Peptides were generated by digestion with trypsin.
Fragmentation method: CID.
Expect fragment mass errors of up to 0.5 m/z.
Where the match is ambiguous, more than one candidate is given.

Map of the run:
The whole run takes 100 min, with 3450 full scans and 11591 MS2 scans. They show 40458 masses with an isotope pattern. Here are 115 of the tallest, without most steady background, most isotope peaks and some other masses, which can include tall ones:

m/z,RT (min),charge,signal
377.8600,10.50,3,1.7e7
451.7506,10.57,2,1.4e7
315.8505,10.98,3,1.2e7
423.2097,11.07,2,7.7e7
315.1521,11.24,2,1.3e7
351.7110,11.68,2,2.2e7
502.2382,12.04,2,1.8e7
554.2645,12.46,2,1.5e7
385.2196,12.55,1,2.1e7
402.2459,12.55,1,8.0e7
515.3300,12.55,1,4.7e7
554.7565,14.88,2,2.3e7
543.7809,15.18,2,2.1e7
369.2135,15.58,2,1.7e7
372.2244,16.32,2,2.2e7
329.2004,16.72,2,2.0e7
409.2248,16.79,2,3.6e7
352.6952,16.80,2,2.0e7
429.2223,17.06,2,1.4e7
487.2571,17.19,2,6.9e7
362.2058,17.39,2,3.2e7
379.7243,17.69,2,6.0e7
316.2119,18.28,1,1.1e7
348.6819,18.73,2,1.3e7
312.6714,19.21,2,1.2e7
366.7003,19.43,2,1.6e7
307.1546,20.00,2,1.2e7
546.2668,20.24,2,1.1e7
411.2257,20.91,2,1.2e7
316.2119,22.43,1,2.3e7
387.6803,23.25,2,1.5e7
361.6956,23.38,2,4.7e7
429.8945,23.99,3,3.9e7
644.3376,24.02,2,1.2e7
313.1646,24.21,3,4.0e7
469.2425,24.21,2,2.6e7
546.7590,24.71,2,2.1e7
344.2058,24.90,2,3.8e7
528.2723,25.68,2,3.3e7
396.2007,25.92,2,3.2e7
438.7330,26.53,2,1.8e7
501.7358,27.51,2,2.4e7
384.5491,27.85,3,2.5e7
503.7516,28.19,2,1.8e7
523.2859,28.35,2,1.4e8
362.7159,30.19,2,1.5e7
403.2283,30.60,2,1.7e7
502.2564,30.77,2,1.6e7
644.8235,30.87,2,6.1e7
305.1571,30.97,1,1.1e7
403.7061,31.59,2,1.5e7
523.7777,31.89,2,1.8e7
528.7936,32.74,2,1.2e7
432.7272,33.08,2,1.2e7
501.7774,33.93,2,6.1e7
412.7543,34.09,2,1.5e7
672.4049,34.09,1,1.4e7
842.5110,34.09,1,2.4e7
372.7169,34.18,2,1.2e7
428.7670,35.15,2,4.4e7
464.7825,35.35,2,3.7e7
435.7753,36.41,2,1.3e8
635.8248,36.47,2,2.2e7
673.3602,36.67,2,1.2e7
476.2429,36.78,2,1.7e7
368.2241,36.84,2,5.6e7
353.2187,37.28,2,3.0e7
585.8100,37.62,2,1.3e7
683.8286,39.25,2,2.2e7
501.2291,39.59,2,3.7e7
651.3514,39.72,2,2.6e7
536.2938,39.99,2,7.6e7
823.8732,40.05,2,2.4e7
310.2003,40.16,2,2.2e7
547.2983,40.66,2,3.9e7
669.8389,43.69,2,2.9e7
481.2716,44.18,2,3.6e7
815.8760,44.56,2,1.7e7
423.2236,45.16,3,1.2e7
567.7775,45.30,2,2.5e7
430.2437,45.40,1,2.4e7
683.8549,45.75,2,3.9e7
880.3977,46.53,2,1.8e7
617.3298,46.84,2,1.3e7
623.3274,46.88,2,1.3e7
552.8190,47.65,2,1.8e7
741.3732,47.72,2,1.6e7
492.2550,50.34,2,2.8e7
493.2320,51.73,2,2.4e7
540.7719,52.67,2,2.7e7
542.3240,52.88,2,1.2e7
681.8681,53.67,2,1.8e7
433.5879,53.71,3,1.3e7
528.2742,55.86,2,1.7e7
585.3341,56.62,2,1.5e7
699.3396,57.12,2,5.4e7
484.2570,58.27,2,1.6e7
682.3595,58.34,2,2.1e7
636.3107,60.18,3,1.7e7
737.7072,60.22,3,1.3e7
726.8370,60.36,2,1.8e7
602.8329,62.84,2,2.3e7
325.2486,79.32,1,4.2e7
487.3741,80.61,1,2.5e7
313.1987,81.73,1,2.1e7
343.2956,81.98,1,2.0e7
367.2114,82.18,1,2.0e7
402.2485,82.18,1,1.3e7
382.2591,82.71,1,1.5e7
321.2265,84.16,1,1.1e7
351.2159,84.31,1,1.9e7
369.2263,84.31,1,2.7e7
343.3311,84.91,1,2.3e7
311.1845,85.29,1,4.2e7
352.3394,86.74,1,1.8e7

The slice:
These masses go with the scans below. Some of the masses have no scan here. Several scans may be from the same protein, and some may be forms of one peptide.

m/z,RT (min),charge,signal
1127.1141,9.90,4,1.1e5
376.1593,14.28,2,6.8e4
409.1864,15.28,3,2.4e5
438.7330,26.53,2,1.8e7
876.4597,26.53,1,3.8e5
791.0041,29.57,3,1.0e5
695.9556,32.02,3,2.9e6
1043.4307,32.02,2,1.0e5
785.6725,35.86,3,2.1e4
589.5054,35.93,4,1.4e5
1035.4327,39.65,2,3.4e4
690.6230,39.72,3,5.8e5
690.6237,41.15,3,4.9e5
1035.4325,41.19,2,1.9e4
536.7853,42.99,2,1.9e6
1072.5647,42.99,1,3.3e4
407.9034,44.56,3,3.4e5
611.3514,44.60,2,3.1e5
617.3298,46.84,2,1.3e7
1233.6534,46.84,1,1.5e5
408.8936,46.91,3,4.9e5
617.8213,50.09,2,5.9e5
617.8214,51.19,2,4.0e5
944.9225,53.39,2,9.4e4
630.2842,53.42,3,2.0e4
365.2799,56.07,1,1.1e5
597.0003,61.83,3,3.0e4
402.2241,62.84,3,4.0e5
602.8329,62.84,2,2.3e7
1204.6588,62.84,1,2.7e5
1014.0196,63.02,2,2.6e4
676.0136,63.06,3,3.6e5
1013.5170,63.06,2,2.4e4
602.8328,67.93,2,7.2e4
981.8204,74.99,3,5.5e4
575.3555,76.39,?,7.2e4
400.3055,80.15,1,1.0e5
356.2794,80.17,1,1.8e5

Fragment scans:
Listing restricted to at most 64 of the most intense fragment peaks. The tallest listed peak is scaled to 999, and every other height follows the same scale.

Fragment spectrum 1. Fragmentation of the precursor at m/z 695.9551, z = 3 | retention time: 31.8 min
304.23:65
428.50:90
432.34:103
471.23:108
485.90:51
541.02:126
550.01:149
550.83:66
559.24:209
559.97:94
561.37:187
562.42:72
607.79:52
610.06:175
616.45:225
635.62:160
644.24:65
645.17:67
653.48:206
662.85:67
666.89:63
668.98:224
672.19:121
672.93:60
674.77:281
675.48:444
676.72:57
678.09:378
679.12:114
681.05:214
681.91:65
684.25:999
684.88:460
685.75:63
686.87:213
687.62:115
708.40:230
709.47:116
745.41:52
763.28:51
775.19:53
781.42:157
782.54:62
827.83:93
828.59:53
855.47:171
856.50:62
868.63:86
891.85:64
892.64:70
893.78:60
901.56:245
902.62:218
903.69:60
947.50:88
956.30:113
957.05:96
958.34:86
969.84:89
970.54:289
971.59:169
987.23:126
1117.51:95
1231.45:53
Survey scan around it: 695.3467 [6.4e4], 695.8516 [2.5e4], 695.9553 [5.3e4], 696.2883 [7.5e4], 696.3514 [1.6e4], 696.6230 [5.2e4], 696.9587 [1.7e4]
Peaks accounted for: {"304.23": "y2", "428.50": "y6++", "432.34": "y3", "550.01": "b11-H2O++", "561.37": "y4", "562.42": "y4 isotope", "610.06": "y9++", "616.45": "b12++", "653.48": "y10++ or b6", "681.05": "b13-H2O++", "708.40": "y5", "709.47": "y5 isotope", "781.42": "b8", "782.54": "b8 isotope", "827.83": "b15++", "855.47": "y6", "856.50": "y6 isotope", "891.85": "b16++", "947.50": "b17-H2O++", "958.34": "y16++", "970.54": "y7", "971.59": "y7 isotope", "987.23": "y17++", "1117.51": "y8", "1231.45": "b12"}
Suggested sequence: IGETHDGASTM[Oxidation]DFM[Oxidation]EQER [very strong, 99%]

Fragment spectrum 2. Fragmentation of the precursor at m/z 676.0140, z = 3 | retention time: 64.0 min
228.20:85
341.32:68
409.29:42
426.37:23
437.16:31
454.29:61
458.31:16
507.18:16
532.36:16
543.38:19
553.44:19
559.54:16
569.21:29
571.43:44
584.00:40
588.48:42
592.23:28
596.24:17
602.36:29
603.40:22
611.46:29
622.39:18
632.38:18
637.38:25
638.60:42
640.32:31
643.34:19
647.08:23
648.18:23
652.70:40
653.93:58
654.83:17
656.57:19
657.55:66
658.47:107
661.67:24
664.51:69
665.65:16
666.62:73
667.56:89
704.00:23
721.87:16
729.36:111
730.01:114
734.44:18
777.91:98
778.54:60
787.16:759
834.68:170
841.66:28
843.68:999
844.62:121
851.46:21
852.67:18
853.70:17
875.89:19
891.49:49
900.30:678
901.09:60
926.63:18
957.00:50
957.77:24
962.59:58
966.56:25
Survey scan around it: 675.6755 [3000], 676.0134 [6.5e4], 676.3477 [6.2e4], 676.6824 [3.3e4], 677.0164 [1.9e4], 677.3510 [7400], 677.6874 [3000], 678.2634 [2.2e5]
Peaks accounted for: {"228.20": "b2", "341.32": "b3", "454.29": "b4", "588.48": "b11++", "729.36": "y13++", "777.91": "y14-H2O++", "787.16": "y14++", "834.68": "y15-H2O++", "843.68": "y15++", "851.46": "y7", "900.30": "y16++", "957.00": "y17++", "966.56": "y8"}
Suggested sequence: LNIIDTPGHVDFTAEVER [strong, 95%]

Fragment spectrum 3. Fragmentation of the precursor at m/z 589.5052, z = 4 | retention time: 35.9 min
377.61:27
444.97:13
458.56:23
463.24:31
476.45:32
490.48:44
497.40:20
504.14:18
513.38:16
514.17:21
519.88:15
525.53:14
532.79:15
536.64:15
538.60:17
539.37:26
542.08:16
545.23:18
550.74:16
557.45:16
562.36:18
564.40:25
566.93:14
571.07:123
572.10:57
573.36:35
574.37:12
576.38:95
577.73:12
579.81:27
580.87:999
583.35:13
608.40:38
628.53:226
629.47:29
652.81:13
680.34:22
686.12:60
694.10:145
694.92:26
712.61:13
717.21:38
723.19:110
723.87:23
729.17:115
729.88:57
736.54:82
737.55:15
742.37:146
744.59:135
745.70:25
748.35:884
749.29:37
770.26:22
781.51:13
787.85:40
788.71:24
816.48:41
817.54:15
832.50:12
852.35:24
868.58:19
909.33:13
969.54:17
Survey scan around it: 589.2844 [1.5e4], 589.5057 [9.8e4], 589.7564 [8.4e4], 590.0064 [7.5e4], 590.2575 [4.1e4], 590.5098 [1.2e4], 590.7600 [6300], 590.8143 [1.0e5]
Peaks accounted for: {"608.40": "b12++", "628.53": "y9++", "694.10": "y10++", "723.19": "y18-H2O+++", "729.17": "y18+++", "742.37": "y19-H2O+++ or y19-NH3+++", "744.59": "y11++", "748.35": "y19+++", "787.85": "y12++"}
Suggested sequence: IGETHDGASTMDFM[Oxidation]EQERER [strong, 95%]

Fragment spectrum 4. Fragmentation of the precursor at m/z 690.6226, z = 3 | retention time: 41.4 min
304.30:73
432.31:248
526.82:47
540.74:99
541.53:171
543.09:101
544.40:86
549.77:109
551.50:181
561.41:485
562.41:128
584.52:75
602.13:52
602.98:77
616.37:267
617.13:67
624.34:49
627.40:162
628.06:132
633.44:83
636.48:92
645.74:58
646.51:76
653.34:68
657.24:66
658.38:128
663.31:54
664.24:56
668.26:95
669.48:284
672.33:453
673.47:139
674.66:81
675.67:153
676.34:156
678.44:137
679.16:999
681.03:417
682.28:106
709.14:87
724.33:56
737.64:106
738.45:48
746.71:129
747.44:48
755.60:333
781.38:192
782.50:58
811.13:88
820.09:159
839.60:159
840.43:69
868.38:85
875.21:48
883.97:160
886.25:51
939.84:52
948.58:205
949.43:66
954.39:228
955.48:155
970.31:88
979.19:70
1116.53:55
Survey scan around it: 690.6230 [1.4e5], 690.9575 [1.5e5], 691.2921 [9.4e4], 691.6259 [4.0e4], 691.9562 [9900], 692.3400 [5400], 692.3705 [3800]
Against scan 1, the neutral mass is about 16.00 Da lighter. Recurring here: scan 1's b8, b12++, y2, y3 and y4. Shifted by that mass, divided by the ion's charge: scan 1's b15++ to 820.09, b16++ to 883.97, y6 to 839.60, y7 to 954.39, y9++ to 602.13.
Peaks accounted for: {"304.30": "y2", "432.31": "y3", "544.40": "y4-NH3", "549.77": "b11-H2O++", "551.50": "y8++ or y14-H2O+++", "561.41": "y4", "562.41": "y4 isotope", "602.13": "y9++", "616.37": "b12++", "653.34": "b6", "681.03": "y11++", "755.60": "b14++", "781.38": "b8", "782.50": "b8 isotope", "811.13": "b15-H2O++", "820.09": "b15++", "839.60": "y6", "840.43": "y6 isotope", "868.38": "b9", "883.97": "b16++", "886.25": "y15++", "948.58": "b17++", "954.39": "y7", "955.48": "y7 isotope", "979.19": "y17++", "1116.53": "b11"}
Suggested sequence: IGETHDGASTM[Oxidation]DFMEQER [very strong, 99%]

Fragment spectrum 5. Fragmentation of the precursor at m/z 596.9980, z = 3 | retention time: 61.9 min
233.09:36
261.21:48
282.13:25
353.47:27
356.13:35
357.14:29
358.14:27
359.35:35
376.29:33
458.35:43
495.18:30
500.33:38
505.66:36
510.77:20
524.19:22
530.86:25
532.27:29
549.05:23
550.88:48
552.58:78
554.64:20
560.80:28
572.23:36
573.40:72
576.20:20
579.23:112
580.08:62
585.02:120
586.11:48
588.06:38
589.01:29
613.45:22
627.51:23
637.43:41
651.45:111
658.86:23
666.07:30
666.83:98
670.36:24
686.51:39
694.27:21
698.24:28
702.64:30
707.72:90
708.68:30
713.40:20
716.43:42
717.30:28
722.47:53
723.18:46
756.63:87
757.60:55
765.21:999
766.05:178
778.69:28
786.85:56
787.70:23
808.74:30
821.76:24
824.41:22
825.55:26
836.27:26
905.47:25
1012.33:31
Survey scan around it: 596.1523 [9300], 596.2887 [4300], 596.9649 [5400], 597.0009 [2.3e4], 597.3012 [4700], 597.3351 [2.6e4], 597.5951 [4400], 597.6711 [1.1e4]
Peaks accounted for: {"261.21": "b2", "458.35": "y4", "573.40": "y5", "651.45": "y11++", "666.83": "b11++", "686.51": "y6", "707.72": "y12++ or b12-NH3++", "765.21": "y13++"}
Suggested sequence: FINLTKEQQ[Deamidated]LDVIAR [weak, 45%]; alternatively FINLTKEQ[Deamidated]QLDVIAR [weak, 45%]

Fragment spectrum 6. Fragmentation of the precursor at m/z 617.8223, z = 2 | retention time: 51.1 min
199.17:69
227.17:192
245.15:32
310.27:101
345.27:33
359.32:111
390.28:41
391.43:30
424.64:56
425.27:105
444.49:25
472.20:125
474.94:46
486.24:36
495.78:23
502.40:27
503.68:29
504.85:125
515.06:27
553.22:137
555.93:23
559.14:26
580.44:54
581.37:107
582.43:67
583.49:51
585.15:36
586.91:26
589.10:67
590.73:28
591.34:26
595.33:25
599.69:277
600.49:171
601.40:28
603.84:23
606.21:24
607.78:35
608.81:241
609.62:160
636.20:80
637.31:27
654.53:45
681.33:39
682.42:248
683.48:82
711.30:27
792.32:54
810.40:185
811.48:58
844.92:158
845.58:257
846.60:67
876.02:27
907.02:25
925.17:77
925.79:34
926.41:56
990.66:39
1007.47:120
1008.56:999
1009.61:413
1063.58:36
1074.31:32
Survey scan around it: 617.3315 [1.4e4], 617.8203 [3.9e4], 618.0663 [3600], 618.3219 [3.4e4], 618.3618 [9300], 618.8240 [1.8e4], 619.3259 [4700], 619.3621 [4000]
Peaks accounted for: {"199.17": "a2", "227.17": "b2", "310.27": "y2", "390.28": "b3", "425.27": "y3", "504.85": "y8++", "553.22": "b4", "581.37": "y5", "608.81": "prec-H2O++", "654.53": "b5", "682.42": "y6", "683.48": "y6 isotope", "711.30": "b6", "810.40": "b7", "811.48": "b7 isotope", "845.58": "y7", "846.60": "y7 isotope", "990.66": "y8-H2O", "1008.56": "y8", "1009.61": "y8 isotope"}
Suggested sequence: ILYYTGVN[Deamidated]YK [very strong, 99%]

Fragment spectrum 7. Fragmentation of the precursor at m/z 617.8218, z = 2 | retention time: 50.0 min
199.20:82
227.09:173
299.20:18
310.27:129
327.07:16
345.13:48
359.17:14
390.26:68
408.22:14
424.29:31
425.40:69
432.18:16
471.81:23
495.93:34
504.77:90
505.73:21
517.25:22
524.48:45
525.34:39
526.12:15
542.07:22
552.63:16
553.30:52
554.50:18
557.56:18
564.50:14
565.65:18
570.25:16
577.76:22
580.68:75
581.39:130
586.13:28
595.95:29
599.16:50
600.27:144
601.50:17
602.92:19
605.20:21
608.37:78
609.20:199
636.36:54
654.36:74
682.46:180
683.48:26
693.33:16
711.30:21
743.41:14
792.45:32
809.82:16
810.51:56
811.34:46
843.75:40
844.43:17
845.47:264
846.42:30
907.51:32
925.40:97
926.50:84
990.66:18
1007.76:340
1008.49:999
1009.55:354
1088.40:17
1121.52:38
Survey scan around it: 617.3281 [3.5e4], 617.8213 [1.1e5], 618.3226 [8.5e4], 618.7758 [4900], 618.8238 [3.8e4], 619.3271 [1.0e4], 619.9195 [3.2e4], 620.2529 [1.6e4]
Same precursor as scan 6. Recurring here: scan 6's b7, y2, y3, y5, y6, y7, y8 and y8++.
Peaks accounted for: {"199.20": "a2", "227.09": "b2", "310.27": "y2", "390.26": "b3", "425.40": "y3", "504.77": "y8++", "524.48": "y4", "553.30": "b4", "581.39": "y5", "609.20": "prec-H2O++", "636.36": "b5-H2O", "654.36": "b5", "682.46": "y6", "711.30": "b6", "792.45": "b7-H2O", "810.51": "b7", "845.47": "y7", "846.42": "y7 isotope", "907.51": "b8-H2O", "925.40": "b8", "1008.49": "y8", "1009.55": "y8 isotope", "1121.52": "y9"}
Suggested sequence: ILYYTGVN[Deamidated]YK [very strong, 99%]

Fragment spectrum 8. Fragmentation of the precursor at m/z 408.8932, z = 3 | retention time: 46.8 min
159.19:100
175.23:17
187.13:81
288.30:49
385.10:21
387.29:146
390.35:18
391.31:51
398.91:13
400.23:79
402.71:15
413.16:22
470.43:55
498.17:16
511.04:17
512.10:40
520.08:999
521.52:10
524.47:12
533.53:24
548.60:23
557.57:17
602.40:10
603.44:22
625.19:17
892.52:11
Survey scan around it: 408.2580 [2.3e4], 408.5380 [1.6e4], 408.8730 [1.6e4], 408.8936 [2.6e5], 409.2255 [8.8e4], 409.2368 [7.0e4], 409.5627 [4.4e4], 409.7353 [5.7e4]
Peaks accounted for: none made
Suggested sequence: no peptide assigned

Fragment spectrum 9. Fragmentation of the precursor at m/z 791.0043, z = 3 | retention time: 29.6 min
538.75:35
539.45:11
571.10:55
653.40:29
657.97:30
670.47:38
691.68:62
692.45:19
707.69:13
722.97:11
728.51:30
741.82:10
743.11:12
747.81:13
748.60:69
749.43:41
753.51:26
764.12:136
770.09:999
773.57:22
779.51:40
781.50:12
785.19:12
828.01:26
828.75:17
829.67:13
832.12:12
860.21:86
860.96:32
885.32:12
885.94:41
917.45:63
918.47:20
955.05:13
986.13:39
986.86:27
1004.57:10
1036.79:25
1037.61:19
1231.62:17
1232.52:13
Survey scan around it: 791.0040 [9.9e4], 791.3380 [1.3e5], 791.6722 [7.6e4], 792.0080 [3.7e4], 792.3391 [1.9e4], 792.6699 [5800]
Peaks accounted for: {"653.40": "b6", "828.01": "b15++", "860.21": "y14++", "917.45": "y15++", "986.13": "y16++"}
Suggested sequence: IGETHDGASTM[Oxidation]DFM[Oxidation]EQERER [moderate, 65%]

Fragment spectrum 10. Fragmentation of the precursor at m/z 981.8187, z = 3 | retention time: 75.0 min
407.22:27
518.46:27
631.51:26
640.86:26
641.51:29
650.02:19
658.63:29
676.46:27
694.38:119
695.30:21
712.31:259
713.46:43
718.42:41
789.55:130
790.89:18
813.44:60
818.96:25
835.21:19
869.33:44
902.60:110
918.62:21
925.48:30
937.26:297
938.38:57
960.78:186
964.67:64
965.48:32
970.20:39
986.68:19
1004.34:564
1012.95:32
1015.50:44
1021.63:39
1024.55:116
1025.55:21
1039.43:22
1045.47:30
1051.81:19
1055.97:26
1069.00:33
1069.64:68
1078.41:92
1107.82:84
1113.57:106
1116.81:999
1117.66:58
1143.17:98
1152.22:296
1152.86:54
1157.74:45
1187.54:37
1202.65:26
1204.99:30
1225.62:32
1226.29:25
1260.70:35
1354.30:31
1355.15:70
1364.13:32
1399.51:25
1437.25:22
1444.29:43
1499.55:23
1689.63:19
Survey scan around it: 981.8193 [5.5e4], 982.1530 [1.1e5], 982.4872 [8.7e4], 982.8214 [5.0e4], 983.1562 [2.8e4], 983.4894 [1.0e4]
Peaks accounted for: {"407.22": "b4", "518.46": "y5", "631.51": "y6", "694.38": "b7-H2O", "695.30": "b7-H2O isotope", "712.31": "b7", "713.46": "b7 isotope", "718.42": "y7", "789.55": "y8", "902.60": "y9", "937.26": "b10", "938.38": "b10 isotope", "960.78": "y19++", "1004.34": "y20++", "1015.50": "y10", "1021.63": "b21++", "1024.55": "b11", "1025.55": "b11 isotope", "1039.43": "y21++", "1069.00": "b22-H2O++", "1078.41": "b22++", "1107.82": "y23-H2O++", "1113.57": "b23++", "1116.81": "y23++", "1143.17": "y24-H2O++", "1152.22": "y24++", "1187.54": "y12", "1225.62": "y25++", "1499.55": "b16"}
Suggested sequence: AAYTSFAPGASPSYGAEQN[Deamidated]GLLASLNSVAK [strong, 90%]

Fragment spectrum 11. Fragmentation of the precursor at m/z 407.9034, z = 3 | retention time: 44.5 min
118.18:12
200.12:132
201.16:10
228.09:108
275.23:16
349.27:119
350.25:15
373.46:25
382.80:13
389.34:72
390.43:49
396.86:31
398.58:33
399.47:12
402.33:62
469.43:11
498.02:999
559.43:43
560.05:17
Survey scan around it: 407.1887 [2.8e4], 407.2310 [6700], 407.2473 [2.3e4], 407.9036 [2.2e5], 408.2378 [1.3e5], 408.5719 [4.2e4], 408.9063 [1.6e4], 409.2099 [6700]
Peaks accounted for: {"200.12": "a2 or b4++", "228.09": "b2", "398.58": "b4", "399.47": "b4 isotope", "402.33": "prec-H2O+++", "498.02": "y10++"}
Suggested sequence: NIGIIAHIDAGK [strong, 90%]

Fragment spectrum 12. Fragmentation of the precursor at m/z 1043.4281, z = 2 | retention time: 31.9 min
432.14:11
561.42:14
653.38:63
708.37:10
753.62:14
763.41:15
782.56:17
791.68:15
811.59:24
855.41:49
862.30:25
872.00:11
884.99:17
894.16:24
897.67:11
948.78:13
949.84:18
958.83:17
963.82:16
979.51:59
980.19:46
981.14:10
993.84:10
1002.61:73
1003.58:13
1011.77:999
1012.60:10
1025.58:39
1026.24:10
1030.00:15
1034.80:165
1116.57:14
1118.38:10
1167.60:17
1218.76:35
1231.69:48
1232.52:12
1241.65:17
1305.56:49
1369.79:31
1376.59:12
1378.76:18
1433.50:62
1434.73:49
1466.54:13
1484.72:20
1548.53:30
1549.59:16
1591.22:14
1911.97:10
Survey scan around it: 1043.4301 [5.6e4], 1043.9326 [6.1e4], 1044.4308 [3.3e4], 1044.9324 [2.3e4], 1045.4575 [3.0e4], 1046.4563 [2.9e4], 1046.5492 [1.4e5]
Same neutral mass as scan 1, in a different charge state and at about the same time. Recurring here: that scan's b12, y5 and y6.
Peaks accounted for: {"653.38": "b6", "708.37": "y5", "855.41": "y6", "894.16": "y15++", "1034.80": "prec-H2O++", "1116.57": "b11", "1218.76": "y9", "1231.69": "b12", "1232.52": "b12 isotope", "1305.56": "y10", "1433.50": "y12", "1548.53": "y13", "1549.59": "y13 isotope"}
Suggested sequence: IGETHDGASTM[Oxidation]DFM[Oxidation]EQER [very strong, 99%]

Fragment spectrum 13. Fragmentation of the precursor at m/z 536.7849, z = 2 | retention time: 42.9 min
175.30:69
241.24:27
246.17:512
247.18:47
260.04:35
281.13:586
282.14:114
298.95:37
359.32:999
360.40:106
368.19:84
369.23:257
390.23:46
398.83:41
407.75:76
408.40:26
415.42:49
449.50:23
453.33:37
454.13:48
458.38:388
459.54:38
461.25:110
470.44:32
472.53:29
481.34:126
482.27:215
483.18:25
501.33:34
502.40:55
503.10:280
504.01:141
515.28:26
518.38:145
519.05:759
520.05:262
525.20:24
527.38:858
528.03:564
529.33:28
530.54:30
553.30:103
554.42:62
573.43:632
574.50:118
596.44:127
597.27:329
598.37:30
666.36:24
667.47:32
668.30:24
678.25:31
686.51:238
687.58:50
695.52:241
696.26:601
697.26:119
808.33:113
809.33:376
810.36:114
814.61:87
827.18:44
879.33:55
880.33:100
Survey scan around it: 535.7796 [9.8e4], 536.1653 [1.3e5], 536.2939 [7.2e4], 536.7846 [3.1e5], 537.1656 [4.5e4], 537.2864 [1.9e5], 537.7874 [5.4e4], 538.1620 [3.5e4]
Peaks accounted for: {"175.30": "y1", "241.24": "b2-H2O", "246.17": "y2", "359.32": "y3", "360.40": "y3 isotope", "369.23": "b3-H2O", "458.38": "y4", "459.54": "y4 isotope", "482.27": "b4-H2O", "527.38": "prec-H2O++", "573.43": "y5", "574.50": "y5 isotope", "597.27": "b5-H2O", "686.51": "y6", "687.58": "y6 isotope", "814.61": "y7"}
Suggested sequence: EQ[Deamidated]QLDVIAR [strong, 90%]; alternatively EQ[Deamidated]QLDVLAR [very weak, 10%]

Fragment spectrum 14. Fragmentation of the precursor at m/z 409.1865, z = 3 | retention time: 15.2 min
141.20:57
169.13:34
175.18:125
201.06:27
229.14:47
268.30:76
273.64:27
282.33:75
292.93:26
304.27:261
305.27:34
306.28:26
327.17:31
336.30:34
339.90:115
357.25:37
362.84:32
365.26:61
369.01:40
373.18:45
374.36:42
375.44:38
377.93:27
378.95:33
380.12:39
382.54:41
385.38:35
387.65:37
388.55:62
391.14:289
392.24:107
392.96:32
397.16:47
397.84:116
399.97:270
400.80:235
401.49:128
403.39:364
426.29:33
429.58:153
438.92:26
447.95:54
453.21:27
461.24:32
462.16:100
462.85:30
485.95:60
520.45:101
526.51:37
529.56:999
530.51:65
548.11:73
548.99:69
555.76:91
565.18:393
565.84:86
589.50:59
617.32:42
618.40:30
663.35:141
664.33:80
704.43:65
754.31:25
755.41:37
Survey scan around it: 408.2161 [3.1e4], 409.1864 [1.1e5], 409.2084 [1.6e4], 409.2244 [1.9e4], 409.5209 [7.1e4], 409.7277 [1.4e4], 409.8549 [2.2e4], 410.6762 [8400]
Peaks accounted for: {"141.20": "a2", "169.13": "b2", "175.18": "y1", "304.27": "y2", "339.90": "b7++", "403.39": "prec-H2O+++", "426.29": "b5", "429.58": "y7++", "462.16": "b9++", "520.45": "y9-H2O++", "529.56": "y9++", "555.76": "y10-H2O++", "565.18": "y10++", "663.35": "y5", "664.33": "y5 isotope"}
Suggested sequence: PASLGHDDEER [very strong, 99%]

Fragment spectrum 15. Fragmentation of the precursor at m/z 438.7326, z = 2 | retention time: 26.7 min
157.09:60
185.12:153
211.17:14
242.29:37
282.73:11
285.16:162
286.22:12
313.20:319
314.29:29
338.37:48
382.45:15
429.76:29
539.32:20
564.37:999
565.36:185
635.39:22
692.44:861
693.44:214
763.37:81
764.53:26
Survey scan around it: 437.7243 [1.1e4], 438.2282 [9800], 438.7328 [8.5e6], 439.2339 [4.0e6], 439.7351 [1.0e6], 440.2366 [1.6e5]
Peaks accounted for: {"185.12": "b2", "242.29": "b3", "285.16": "a4", "313.20": "b4", "338.37": "y2", "429.76": "prec-H2O++", "539.32": "b6", "564.37": "y4", "565.36": "y4 isotope", "635.39": "y5", "692.44": "y6", "693.44": "y6 isotope", "763.37": "y7", "764.53": "y7 isotope"}
Suggested sequence: IAGAPEYR [very strong, 99%]

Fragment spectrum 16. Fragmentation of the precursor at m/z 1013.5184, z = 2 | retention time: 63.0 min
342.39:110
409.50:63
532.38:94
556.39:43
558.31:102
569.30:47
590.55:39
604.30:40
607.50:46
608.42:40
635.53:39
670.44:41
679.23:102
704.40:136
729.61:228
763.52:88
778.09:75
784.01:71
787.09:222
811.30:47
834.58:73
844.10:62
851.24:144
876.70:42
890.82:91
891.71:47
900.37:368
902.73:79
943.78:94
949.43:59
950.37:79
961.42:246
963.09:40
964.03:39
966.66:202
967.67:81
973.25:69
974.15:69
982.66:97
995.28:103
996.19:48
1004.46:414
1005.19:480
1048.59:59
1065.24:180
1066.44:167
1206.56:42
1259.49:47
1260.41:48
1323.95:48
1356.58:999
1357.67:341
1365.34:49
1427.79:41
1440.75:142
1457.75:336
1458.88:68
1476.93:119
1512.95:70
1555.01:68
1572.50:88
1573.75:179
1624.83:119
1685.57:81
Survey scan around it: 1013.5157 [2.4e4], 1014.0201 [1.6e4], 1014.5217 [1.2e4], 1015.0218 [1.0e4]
The same neutral mass as scan 2, in a different charge state. Recurring here: that scan's y7, y8, y13++, y14++ and y16++.
Peaks accounted for: {"532.38": "y4", "569.30": "b5", "670.44": "b6", "679.23": "y12++", "704.40": "y6", "729.61": "y13++", "787.09": "y14++", "851.24": "y7", "900.37": "y16++", "949.43": "y8-NH3", "961.42": "b9", "966.66": "y8", "967.67": "y8 isotope", "1004.46": "prec-H2O++", "1048.59": "y9-NH3", "1065.24": "y9", "1259.49": "y11", "1356.58": "y12", "1357.67": "y12 isotope", "1440.75": "y13-NH3", "1457.75": "y13", "1458.88": "y13 isotope", "1476.93": "b14-H2O", "1572.50": "y14", "1685.57": "y15"}
Suggested sequence: LNIIDTPGHVDFTAEVER [strong, 95%]

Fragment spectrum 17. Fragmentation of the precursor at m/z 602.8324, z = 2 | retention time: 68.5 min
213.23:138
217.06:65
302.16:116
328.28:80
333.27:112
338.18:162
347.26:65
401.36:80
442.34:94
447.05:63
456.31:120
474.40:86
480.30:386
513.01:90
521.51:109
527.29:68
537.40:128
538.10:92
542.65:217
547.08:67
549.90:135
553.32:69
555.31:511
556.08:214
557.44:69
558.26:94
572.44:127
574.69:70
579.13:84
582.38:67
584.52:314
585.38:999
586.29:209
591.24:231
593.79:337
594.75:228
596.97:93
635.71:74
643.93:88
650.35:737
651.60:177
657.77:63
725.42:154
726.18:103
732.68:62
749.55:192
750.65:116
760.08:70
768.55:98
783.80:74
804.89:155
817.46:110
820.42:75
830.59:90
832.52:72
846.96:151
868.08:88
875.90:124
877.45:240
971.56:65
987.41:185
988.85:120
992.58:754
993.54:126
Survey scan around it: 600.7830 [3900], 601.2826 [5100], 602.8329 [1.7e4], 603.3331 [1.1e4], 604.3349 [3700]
Peaks accounted for: {"213.23": "b2", "328.28": "b3", "333.27": "y3", "456.31": "b5", "480.30": "y4", "527.29": "a6", "537.40": "b6-H2O", "553.32": "y11++", "555.31": "b6", "593.79": "prec-H2O++", "650.35": "y6", "725.42": "b8", "749.55": "y7", "750.65": "y7 isotope", "820.42": "y8", "877.45": "y9", "987.41": "b10", "992.58": "y10", "993.54": "y10 isotope"}
Suggested sequence: VLDGAVGIFDAK [very strong, 99%]

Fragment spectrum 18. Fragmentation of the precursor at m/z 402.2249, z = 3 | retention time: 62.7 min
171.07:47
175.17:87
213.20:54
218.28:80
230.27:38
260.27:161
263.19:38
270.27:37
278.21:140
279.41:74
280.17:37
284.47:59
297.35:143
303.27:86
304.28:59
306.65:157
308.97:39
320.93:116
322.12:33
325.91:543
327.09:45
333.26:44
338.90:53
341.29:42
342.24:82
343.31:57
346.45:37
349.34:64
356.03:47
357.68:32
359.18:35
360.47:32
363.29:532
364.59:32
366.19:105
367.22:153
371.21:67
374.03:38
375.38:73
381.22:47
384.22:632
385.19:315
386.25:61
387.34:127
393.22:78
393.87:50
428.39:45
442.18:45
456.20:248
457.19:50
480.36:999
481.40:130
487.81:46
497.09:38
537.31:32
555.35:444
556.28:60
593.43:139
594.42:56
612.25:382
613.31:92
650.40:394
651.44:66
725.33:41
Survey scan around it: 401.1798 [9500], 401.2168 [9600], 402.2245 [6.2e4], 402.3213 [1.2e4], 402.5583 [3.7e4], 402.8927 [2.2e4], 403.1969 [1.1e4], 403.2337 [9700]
The same neutral mass as scan 17, in a different charge state, but 6 min earlier. Recurring here: scan 17's b2, b5, b6, b8, y3, y4 and y6.
Peaks accounted for: {"213.20": "b2", "218.28": "y2", "278.21": "b6++", "297.35": "y5++", "306.65": "b7++", "325.91": "y6++", "333.26": "y3", "363.29": "b8++", "367.22": "b4-H2O", "375.38": "y7++", "456.20": "b5", "457.19": "b5 isotope", "480.36": "y4", "481.40": "y4 isotope", "555.35": "b6", "556.28": "b6 isotope", "593.43": "y5", "612.25": "b7", "613.31": "b7 isotope", "650.40": "y6", "651.44": "y6 isotope", "725.33": "b8"}
Suggested sequence: VLDGAVGIFDAK [very strong, 99%]

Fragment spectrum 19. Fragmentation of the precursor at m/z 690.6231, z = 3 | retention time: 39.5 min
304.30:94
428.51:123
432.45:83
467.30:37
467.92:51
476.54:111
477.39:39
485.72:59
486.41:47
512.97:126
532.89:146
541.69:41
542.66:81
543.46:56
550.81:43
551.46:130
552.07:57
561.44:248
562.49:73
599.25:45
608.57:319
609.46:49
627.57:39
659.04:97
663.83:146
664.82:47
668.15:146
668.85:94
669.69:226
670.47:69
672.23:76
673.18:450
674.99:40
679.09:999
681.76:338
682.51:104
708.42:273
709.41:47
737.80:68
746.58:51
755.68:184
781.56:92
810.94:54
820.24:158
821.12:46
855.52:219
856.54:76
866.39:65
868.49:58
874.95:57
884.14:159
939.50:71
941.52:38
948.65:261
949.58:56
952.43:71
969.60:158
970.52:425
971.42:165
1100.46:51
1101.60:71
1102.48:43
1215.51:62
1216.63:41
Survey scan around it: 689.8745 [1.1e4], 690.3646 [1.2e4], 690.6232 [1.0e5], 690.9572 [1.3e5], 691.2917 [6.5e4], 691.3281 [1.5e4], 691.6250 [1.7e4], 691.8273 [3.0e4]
Same precursor as scan 4, but 2 min earlier. A modification may sit on another residue here, which would move the fragments between the two sites. Shared peaks include that scan's b9, b14++, b15++, b16++, b17++, y2, y3 and y4.
Peaks accounted for: {"304.30": "y2", "428.51": "y6++", "432.45": "y3", "476.54": "b10-H2O++", "561.44": "y4", "562.49": "y4 isotope", "608.57": "b12++", "673.18": "b13-H2O++", "681.76": "b13++", "708.42": "y5", "755.68": "b14++", "781.56": "b8", "810.94": "b15-H2O++", "820.24": "b15++", "855.52": "y6", "856.54": "y6 isotope", "868.49": "b9", "874.95": "b16-H2O++", "884.14": "b16++", "939.50": "b17-H2O++", "948.65": "b17++", "969.60": "b10", "970.52": "y7", "971.42": "y7 isotope", "1100.46": "b11", "1101.60": "y8", "1102.48": "y8 isotope", "1215.51": "b12", "1216.63": "b12 isotope"}
Suggested sequence: IGETHDGASTMDFM[Oxidation]EQER [very strong, 99%]

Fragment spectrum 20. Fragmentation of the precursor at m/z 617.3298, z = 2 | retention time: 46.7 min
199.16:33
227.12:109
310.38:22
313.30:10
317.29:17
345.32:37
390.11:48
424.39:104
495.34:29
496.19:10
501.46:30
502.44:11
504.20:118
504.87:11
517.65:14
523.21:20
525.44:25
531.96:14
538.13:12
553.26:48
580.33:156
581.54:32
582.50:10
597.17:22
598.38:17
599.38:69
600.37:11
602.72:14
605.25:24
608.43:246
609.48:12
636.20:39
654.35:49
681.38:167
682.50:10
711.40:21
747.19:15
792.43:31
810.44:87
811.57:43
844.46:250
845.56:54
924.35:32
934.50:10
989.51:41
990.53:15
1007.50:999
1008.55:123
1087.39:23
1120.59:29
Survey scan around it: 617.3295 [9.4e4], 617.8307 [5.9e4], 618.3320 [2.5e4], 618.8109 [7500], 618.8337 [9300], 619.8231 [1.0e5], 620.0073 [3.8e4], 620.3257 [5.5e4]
Against scan 7, this peptide measures about 0.98 Da lighter. Recurring here: scan 7's b2, b3, b4, b5, b6 and b7.
Peaks accounted for: {"199.16": "a2", "227.12": "b2", "390.11": "b3", "424.39": "y3", "495.34": "y8-H2O++", "504.20": "y8++", "525.44": "a4", "553.26": "b4", "580.33": "y5", "608.43": "prec-H2O++", "636.20": "b5-H2O", "654.35": "b5", "681.38": "y6", "682.50": "y6 isotope", "711.40": "b6", "792.43": "b7-H2O", "810.44": "b7", "811.57": "b7 isotope", "844.46": "y7", "845.56": "y7 isotope", "924.35": "b8", "989.51": "y8-H2O", "1007.50": "y8", "1008.55": "y8 isotope", "1120.59": "y9"}
Suggested sequence: ILYYTGVNYK [very strong, 99%]

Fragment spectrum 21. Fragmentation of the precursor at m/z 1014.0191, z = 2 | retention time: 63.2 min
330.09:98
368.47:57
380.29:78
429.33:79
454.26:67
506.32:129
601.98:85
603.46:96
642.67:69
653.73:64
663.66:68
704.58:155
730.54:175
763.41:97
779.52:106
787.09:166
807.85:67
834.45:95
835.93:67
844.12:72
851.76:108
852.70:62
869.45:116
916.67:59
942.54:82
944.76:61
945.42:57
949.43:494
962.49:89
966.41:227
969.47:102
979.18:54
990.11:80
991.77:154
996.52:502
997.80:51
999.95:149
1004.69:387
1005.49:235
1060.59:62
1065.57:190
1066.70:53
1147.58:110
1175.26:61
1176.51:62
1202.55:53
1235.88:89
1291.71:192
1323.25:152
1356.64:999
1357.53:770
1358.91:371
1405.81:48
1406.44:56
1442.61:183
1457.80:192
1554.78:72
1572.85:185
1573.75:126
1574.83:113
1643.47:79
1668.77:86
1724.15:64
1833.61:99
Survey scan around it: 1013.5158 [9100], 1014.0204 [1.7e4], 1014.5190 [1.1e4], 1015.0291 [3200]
Peaks accounted for: {"454.26": "b4", "601.98": "y10++", "603.46": "y5", "704.58": "y6", "787.09": "y14++", "834.45": "y7-NH3 or y15-H2O++", "851.76": "y7", "852.70": "y7 isotope", "944.76": "b9-NH3", "949.43": "y8-NH3", "966.41": "y8", "1004.69": "prec-H2O++", "1060.59": "b10", "1065.57": "y9", "1066.70": "y9 isotope", "1202.55": "y10", "1356.64": "y12", "1357.53": "y12 isotope", "1405.81": "b13-H2O", "1457.80": "y13", "1554.78": "y14-H2O", "1572.85": "y14", "1573.75": "y14 isotope", "1668.77": "y15-NH3"}
Suggested sequence: LNIIDTPGHVDFTAEVER via the M+1 peak [very strong, 98%]

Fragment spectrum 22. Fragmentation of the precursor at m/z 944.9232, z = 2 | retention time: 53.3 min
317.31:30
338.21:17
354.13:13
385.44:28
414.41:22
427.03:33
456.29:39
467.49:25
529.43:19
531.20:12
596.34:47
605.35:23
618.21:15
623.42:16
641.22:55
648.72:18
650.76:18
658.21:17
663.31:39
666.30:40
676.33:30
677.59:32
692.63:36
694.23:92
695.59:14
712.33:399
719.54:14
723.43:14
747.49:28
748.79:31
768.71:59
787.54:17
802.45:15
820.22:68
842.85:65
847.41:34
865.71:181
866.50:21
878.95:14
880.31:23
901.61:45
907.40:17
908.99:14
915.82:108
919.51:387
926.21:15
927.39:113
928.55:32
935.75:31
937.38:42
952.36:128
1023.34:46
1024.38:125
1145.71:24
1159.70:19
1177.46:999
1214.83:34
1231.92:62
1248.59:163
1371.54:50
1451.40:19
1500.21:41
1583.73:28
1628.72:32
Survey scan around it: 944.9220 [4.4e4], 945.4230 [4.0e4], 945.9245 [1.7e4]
Compared with scan 10, this peptide measures about 1054.60 Da lighter. Recurring here: scan 10's b7, b10 and b11.
Peaks accounted for: {"641.22": "b6", "663.31": "y6-H2O", "694.23": "b7-H2O", "712.33": "b7", "847.41": "y8-H2O", "919.51": "b10-H2O", "937.38": "b10", "952.36": "y9", "1023.34": "y10", "1024.38": "b11", "1177.46": "y12", "1248.59": "y13", "1371.54": "b14", "1583.73": "y16", "1628.72": "b17"}
Suggested sequence: AAYTSFAPGASPSYGAEQN [very strong, 99%]

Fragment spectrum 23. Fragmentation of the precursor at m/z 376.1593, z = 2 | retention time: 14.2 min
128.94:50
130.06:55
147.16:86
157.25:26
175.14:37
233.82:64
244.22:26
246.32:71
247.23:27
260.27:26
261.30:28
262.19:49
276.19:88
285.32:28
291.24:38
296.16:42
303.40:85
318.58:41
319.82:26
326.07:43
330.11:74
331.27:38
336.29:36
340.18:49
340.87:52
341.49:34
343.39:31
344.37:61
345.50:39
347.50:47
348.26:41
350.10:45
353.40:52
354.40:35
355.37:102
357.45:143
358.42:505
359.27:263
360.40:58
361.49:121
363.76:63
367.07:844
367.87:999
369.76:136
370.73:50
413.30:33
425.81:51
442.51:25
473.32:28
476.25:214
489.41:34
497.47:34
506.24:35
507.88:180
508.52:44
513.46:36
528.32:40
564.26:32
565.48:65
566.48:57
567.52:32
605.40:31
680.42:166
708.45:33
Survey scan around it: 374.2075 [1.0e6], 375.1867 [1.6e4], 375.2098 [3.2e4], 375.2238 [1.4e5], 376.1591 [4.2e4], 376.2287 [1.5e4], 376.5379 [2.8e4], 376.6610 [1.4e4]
Peaks accounted for: none made
Suggested sequence: unidentified

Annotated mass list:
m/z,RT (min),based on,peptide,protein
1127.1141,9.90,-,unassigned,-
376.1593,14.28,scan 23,unassigned,-
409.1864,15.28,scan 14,PASLGHDDEER,Formate acetyltransferase (A0A1M5ZWD1)
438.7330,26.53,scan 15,IAGAPEYR,fusA
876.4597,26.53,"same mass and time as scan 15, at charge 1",IAGAPEYR,fusA
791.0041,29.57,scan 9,IGETHDGASTM[Oxidation]DFM[Oxidation]EQERER (uncertain),"fusA, if the peptide is right"
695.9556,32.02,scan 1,IGETHDGASTM[Oxidation]DFM[Oxidation]EQER,fusA
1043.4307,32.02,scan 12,IGETHDGASTM[Oxidation]DFM[Oxidation]EQER,fusA
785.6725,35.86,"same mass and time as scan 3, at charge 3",IGETHDGASTMDFM[Oxidation]EQERER,fusA
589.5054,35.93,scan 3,IGETHDGASTMDFM[Oxidation]EQERER,fusA
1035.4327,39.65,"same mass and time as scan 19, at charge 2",IGETHDGASTMDFM[Oxidation]EQER,fusA
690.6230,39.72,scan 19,IGETHDGASTMDFM[Oxidation]EQER,fusA
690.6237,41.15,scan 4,IGETHDGASTM[Oxidation]DFMEQER,fusA
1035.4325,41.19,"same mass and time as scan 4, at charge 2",IGETHDGASTM[Oxidation]DFMEQER,fusA
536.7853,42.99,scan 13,EQ[Deamidated]QLDVIAR,Formate acetyltransferase (A0A1M5ZWD1)
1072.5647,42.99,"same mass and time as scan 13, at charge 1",EQ[Deamidated]QLDVIAR,Formate acetyltransferase (A0A1M5ZWD1)
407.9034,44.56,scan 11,NIGIIAHIDAGK,fusA
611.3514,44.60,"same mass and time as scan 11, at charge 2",NIGIIAHIDAGK,fusA
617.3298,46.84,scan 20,ILYYTGVNYK,fusA
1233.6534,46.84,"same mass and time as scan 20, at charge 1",ILYYTGVNYK,fusA
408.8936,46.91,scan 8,unassigned,-
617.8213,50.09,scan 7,ILYYTGVN[Deamidated]YK,fusA
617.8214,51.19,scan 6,ILYYTGVN[Deamidated]YK,fusA
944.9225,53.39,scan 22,AAYTSFAPGASPSYGAEQN,Formate acetyltransferase (A0A1M5ZWD1)
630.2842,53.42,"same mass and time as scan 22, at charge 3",AAYTSFAPGASPSYGAEQN,Formate acetyltransferase (A0A1M5ZWD1)
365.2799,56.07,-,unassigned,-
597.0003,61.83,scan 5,FINLTKEQQ[Deamidated]LDVIAR (site uncertain),Formate acetyltransferase (A0A1M5ZWD1)
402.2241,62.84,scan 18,VLDGAVGIFDAK,fusA
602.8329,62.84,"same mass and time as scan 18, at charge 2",VLDGAVGIFDAK,fusA
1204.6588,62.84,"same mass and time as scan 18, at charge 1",VLDGAVGIFDAK,fusA
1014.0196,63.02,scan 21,LNIIDTPGHVDFTAEVER via the M+1 peak,fusA
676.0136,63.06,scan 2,LNIIDTPGHVDFTAEVER,fusA
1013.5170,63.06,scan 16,LNIIDTPGHVDFTAEVER,fusA
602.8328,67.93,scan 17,VLDGAVGIFDAK,fusA
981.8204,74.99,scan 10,AAYTSFAPGASPSYGAEQN[Deamidated]GLLASLNSVAK,Formate acetyltransferase (A0A1M5ZWD1)
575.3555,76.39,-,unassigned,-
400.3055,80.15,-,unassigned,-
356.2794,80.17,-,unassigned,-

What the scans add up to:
- Scans 1, 2, 3, 4, 6, 7, 11, 12, 15, 16, 17, 18, 19, 20 and 21: 7 peptides of Elongation factor G (fusA, A0A1M5ZRX4, Butyrivibrio fibrisolvens). These scans cover residues 13-24, 31-60, 82-107 and 111-122 of its 706 residues. Scan 9 may belong here too.
- Scans 5, 10, 13, 14 and 22: 5 peptides of Formate acetyltransferase (SAMN02745229_02783, A0A1M5ZWD1, Butyrivibrio fibrisolvens). These scans cover residues 632-661, 679-689 and 744-758 of its 764 residues.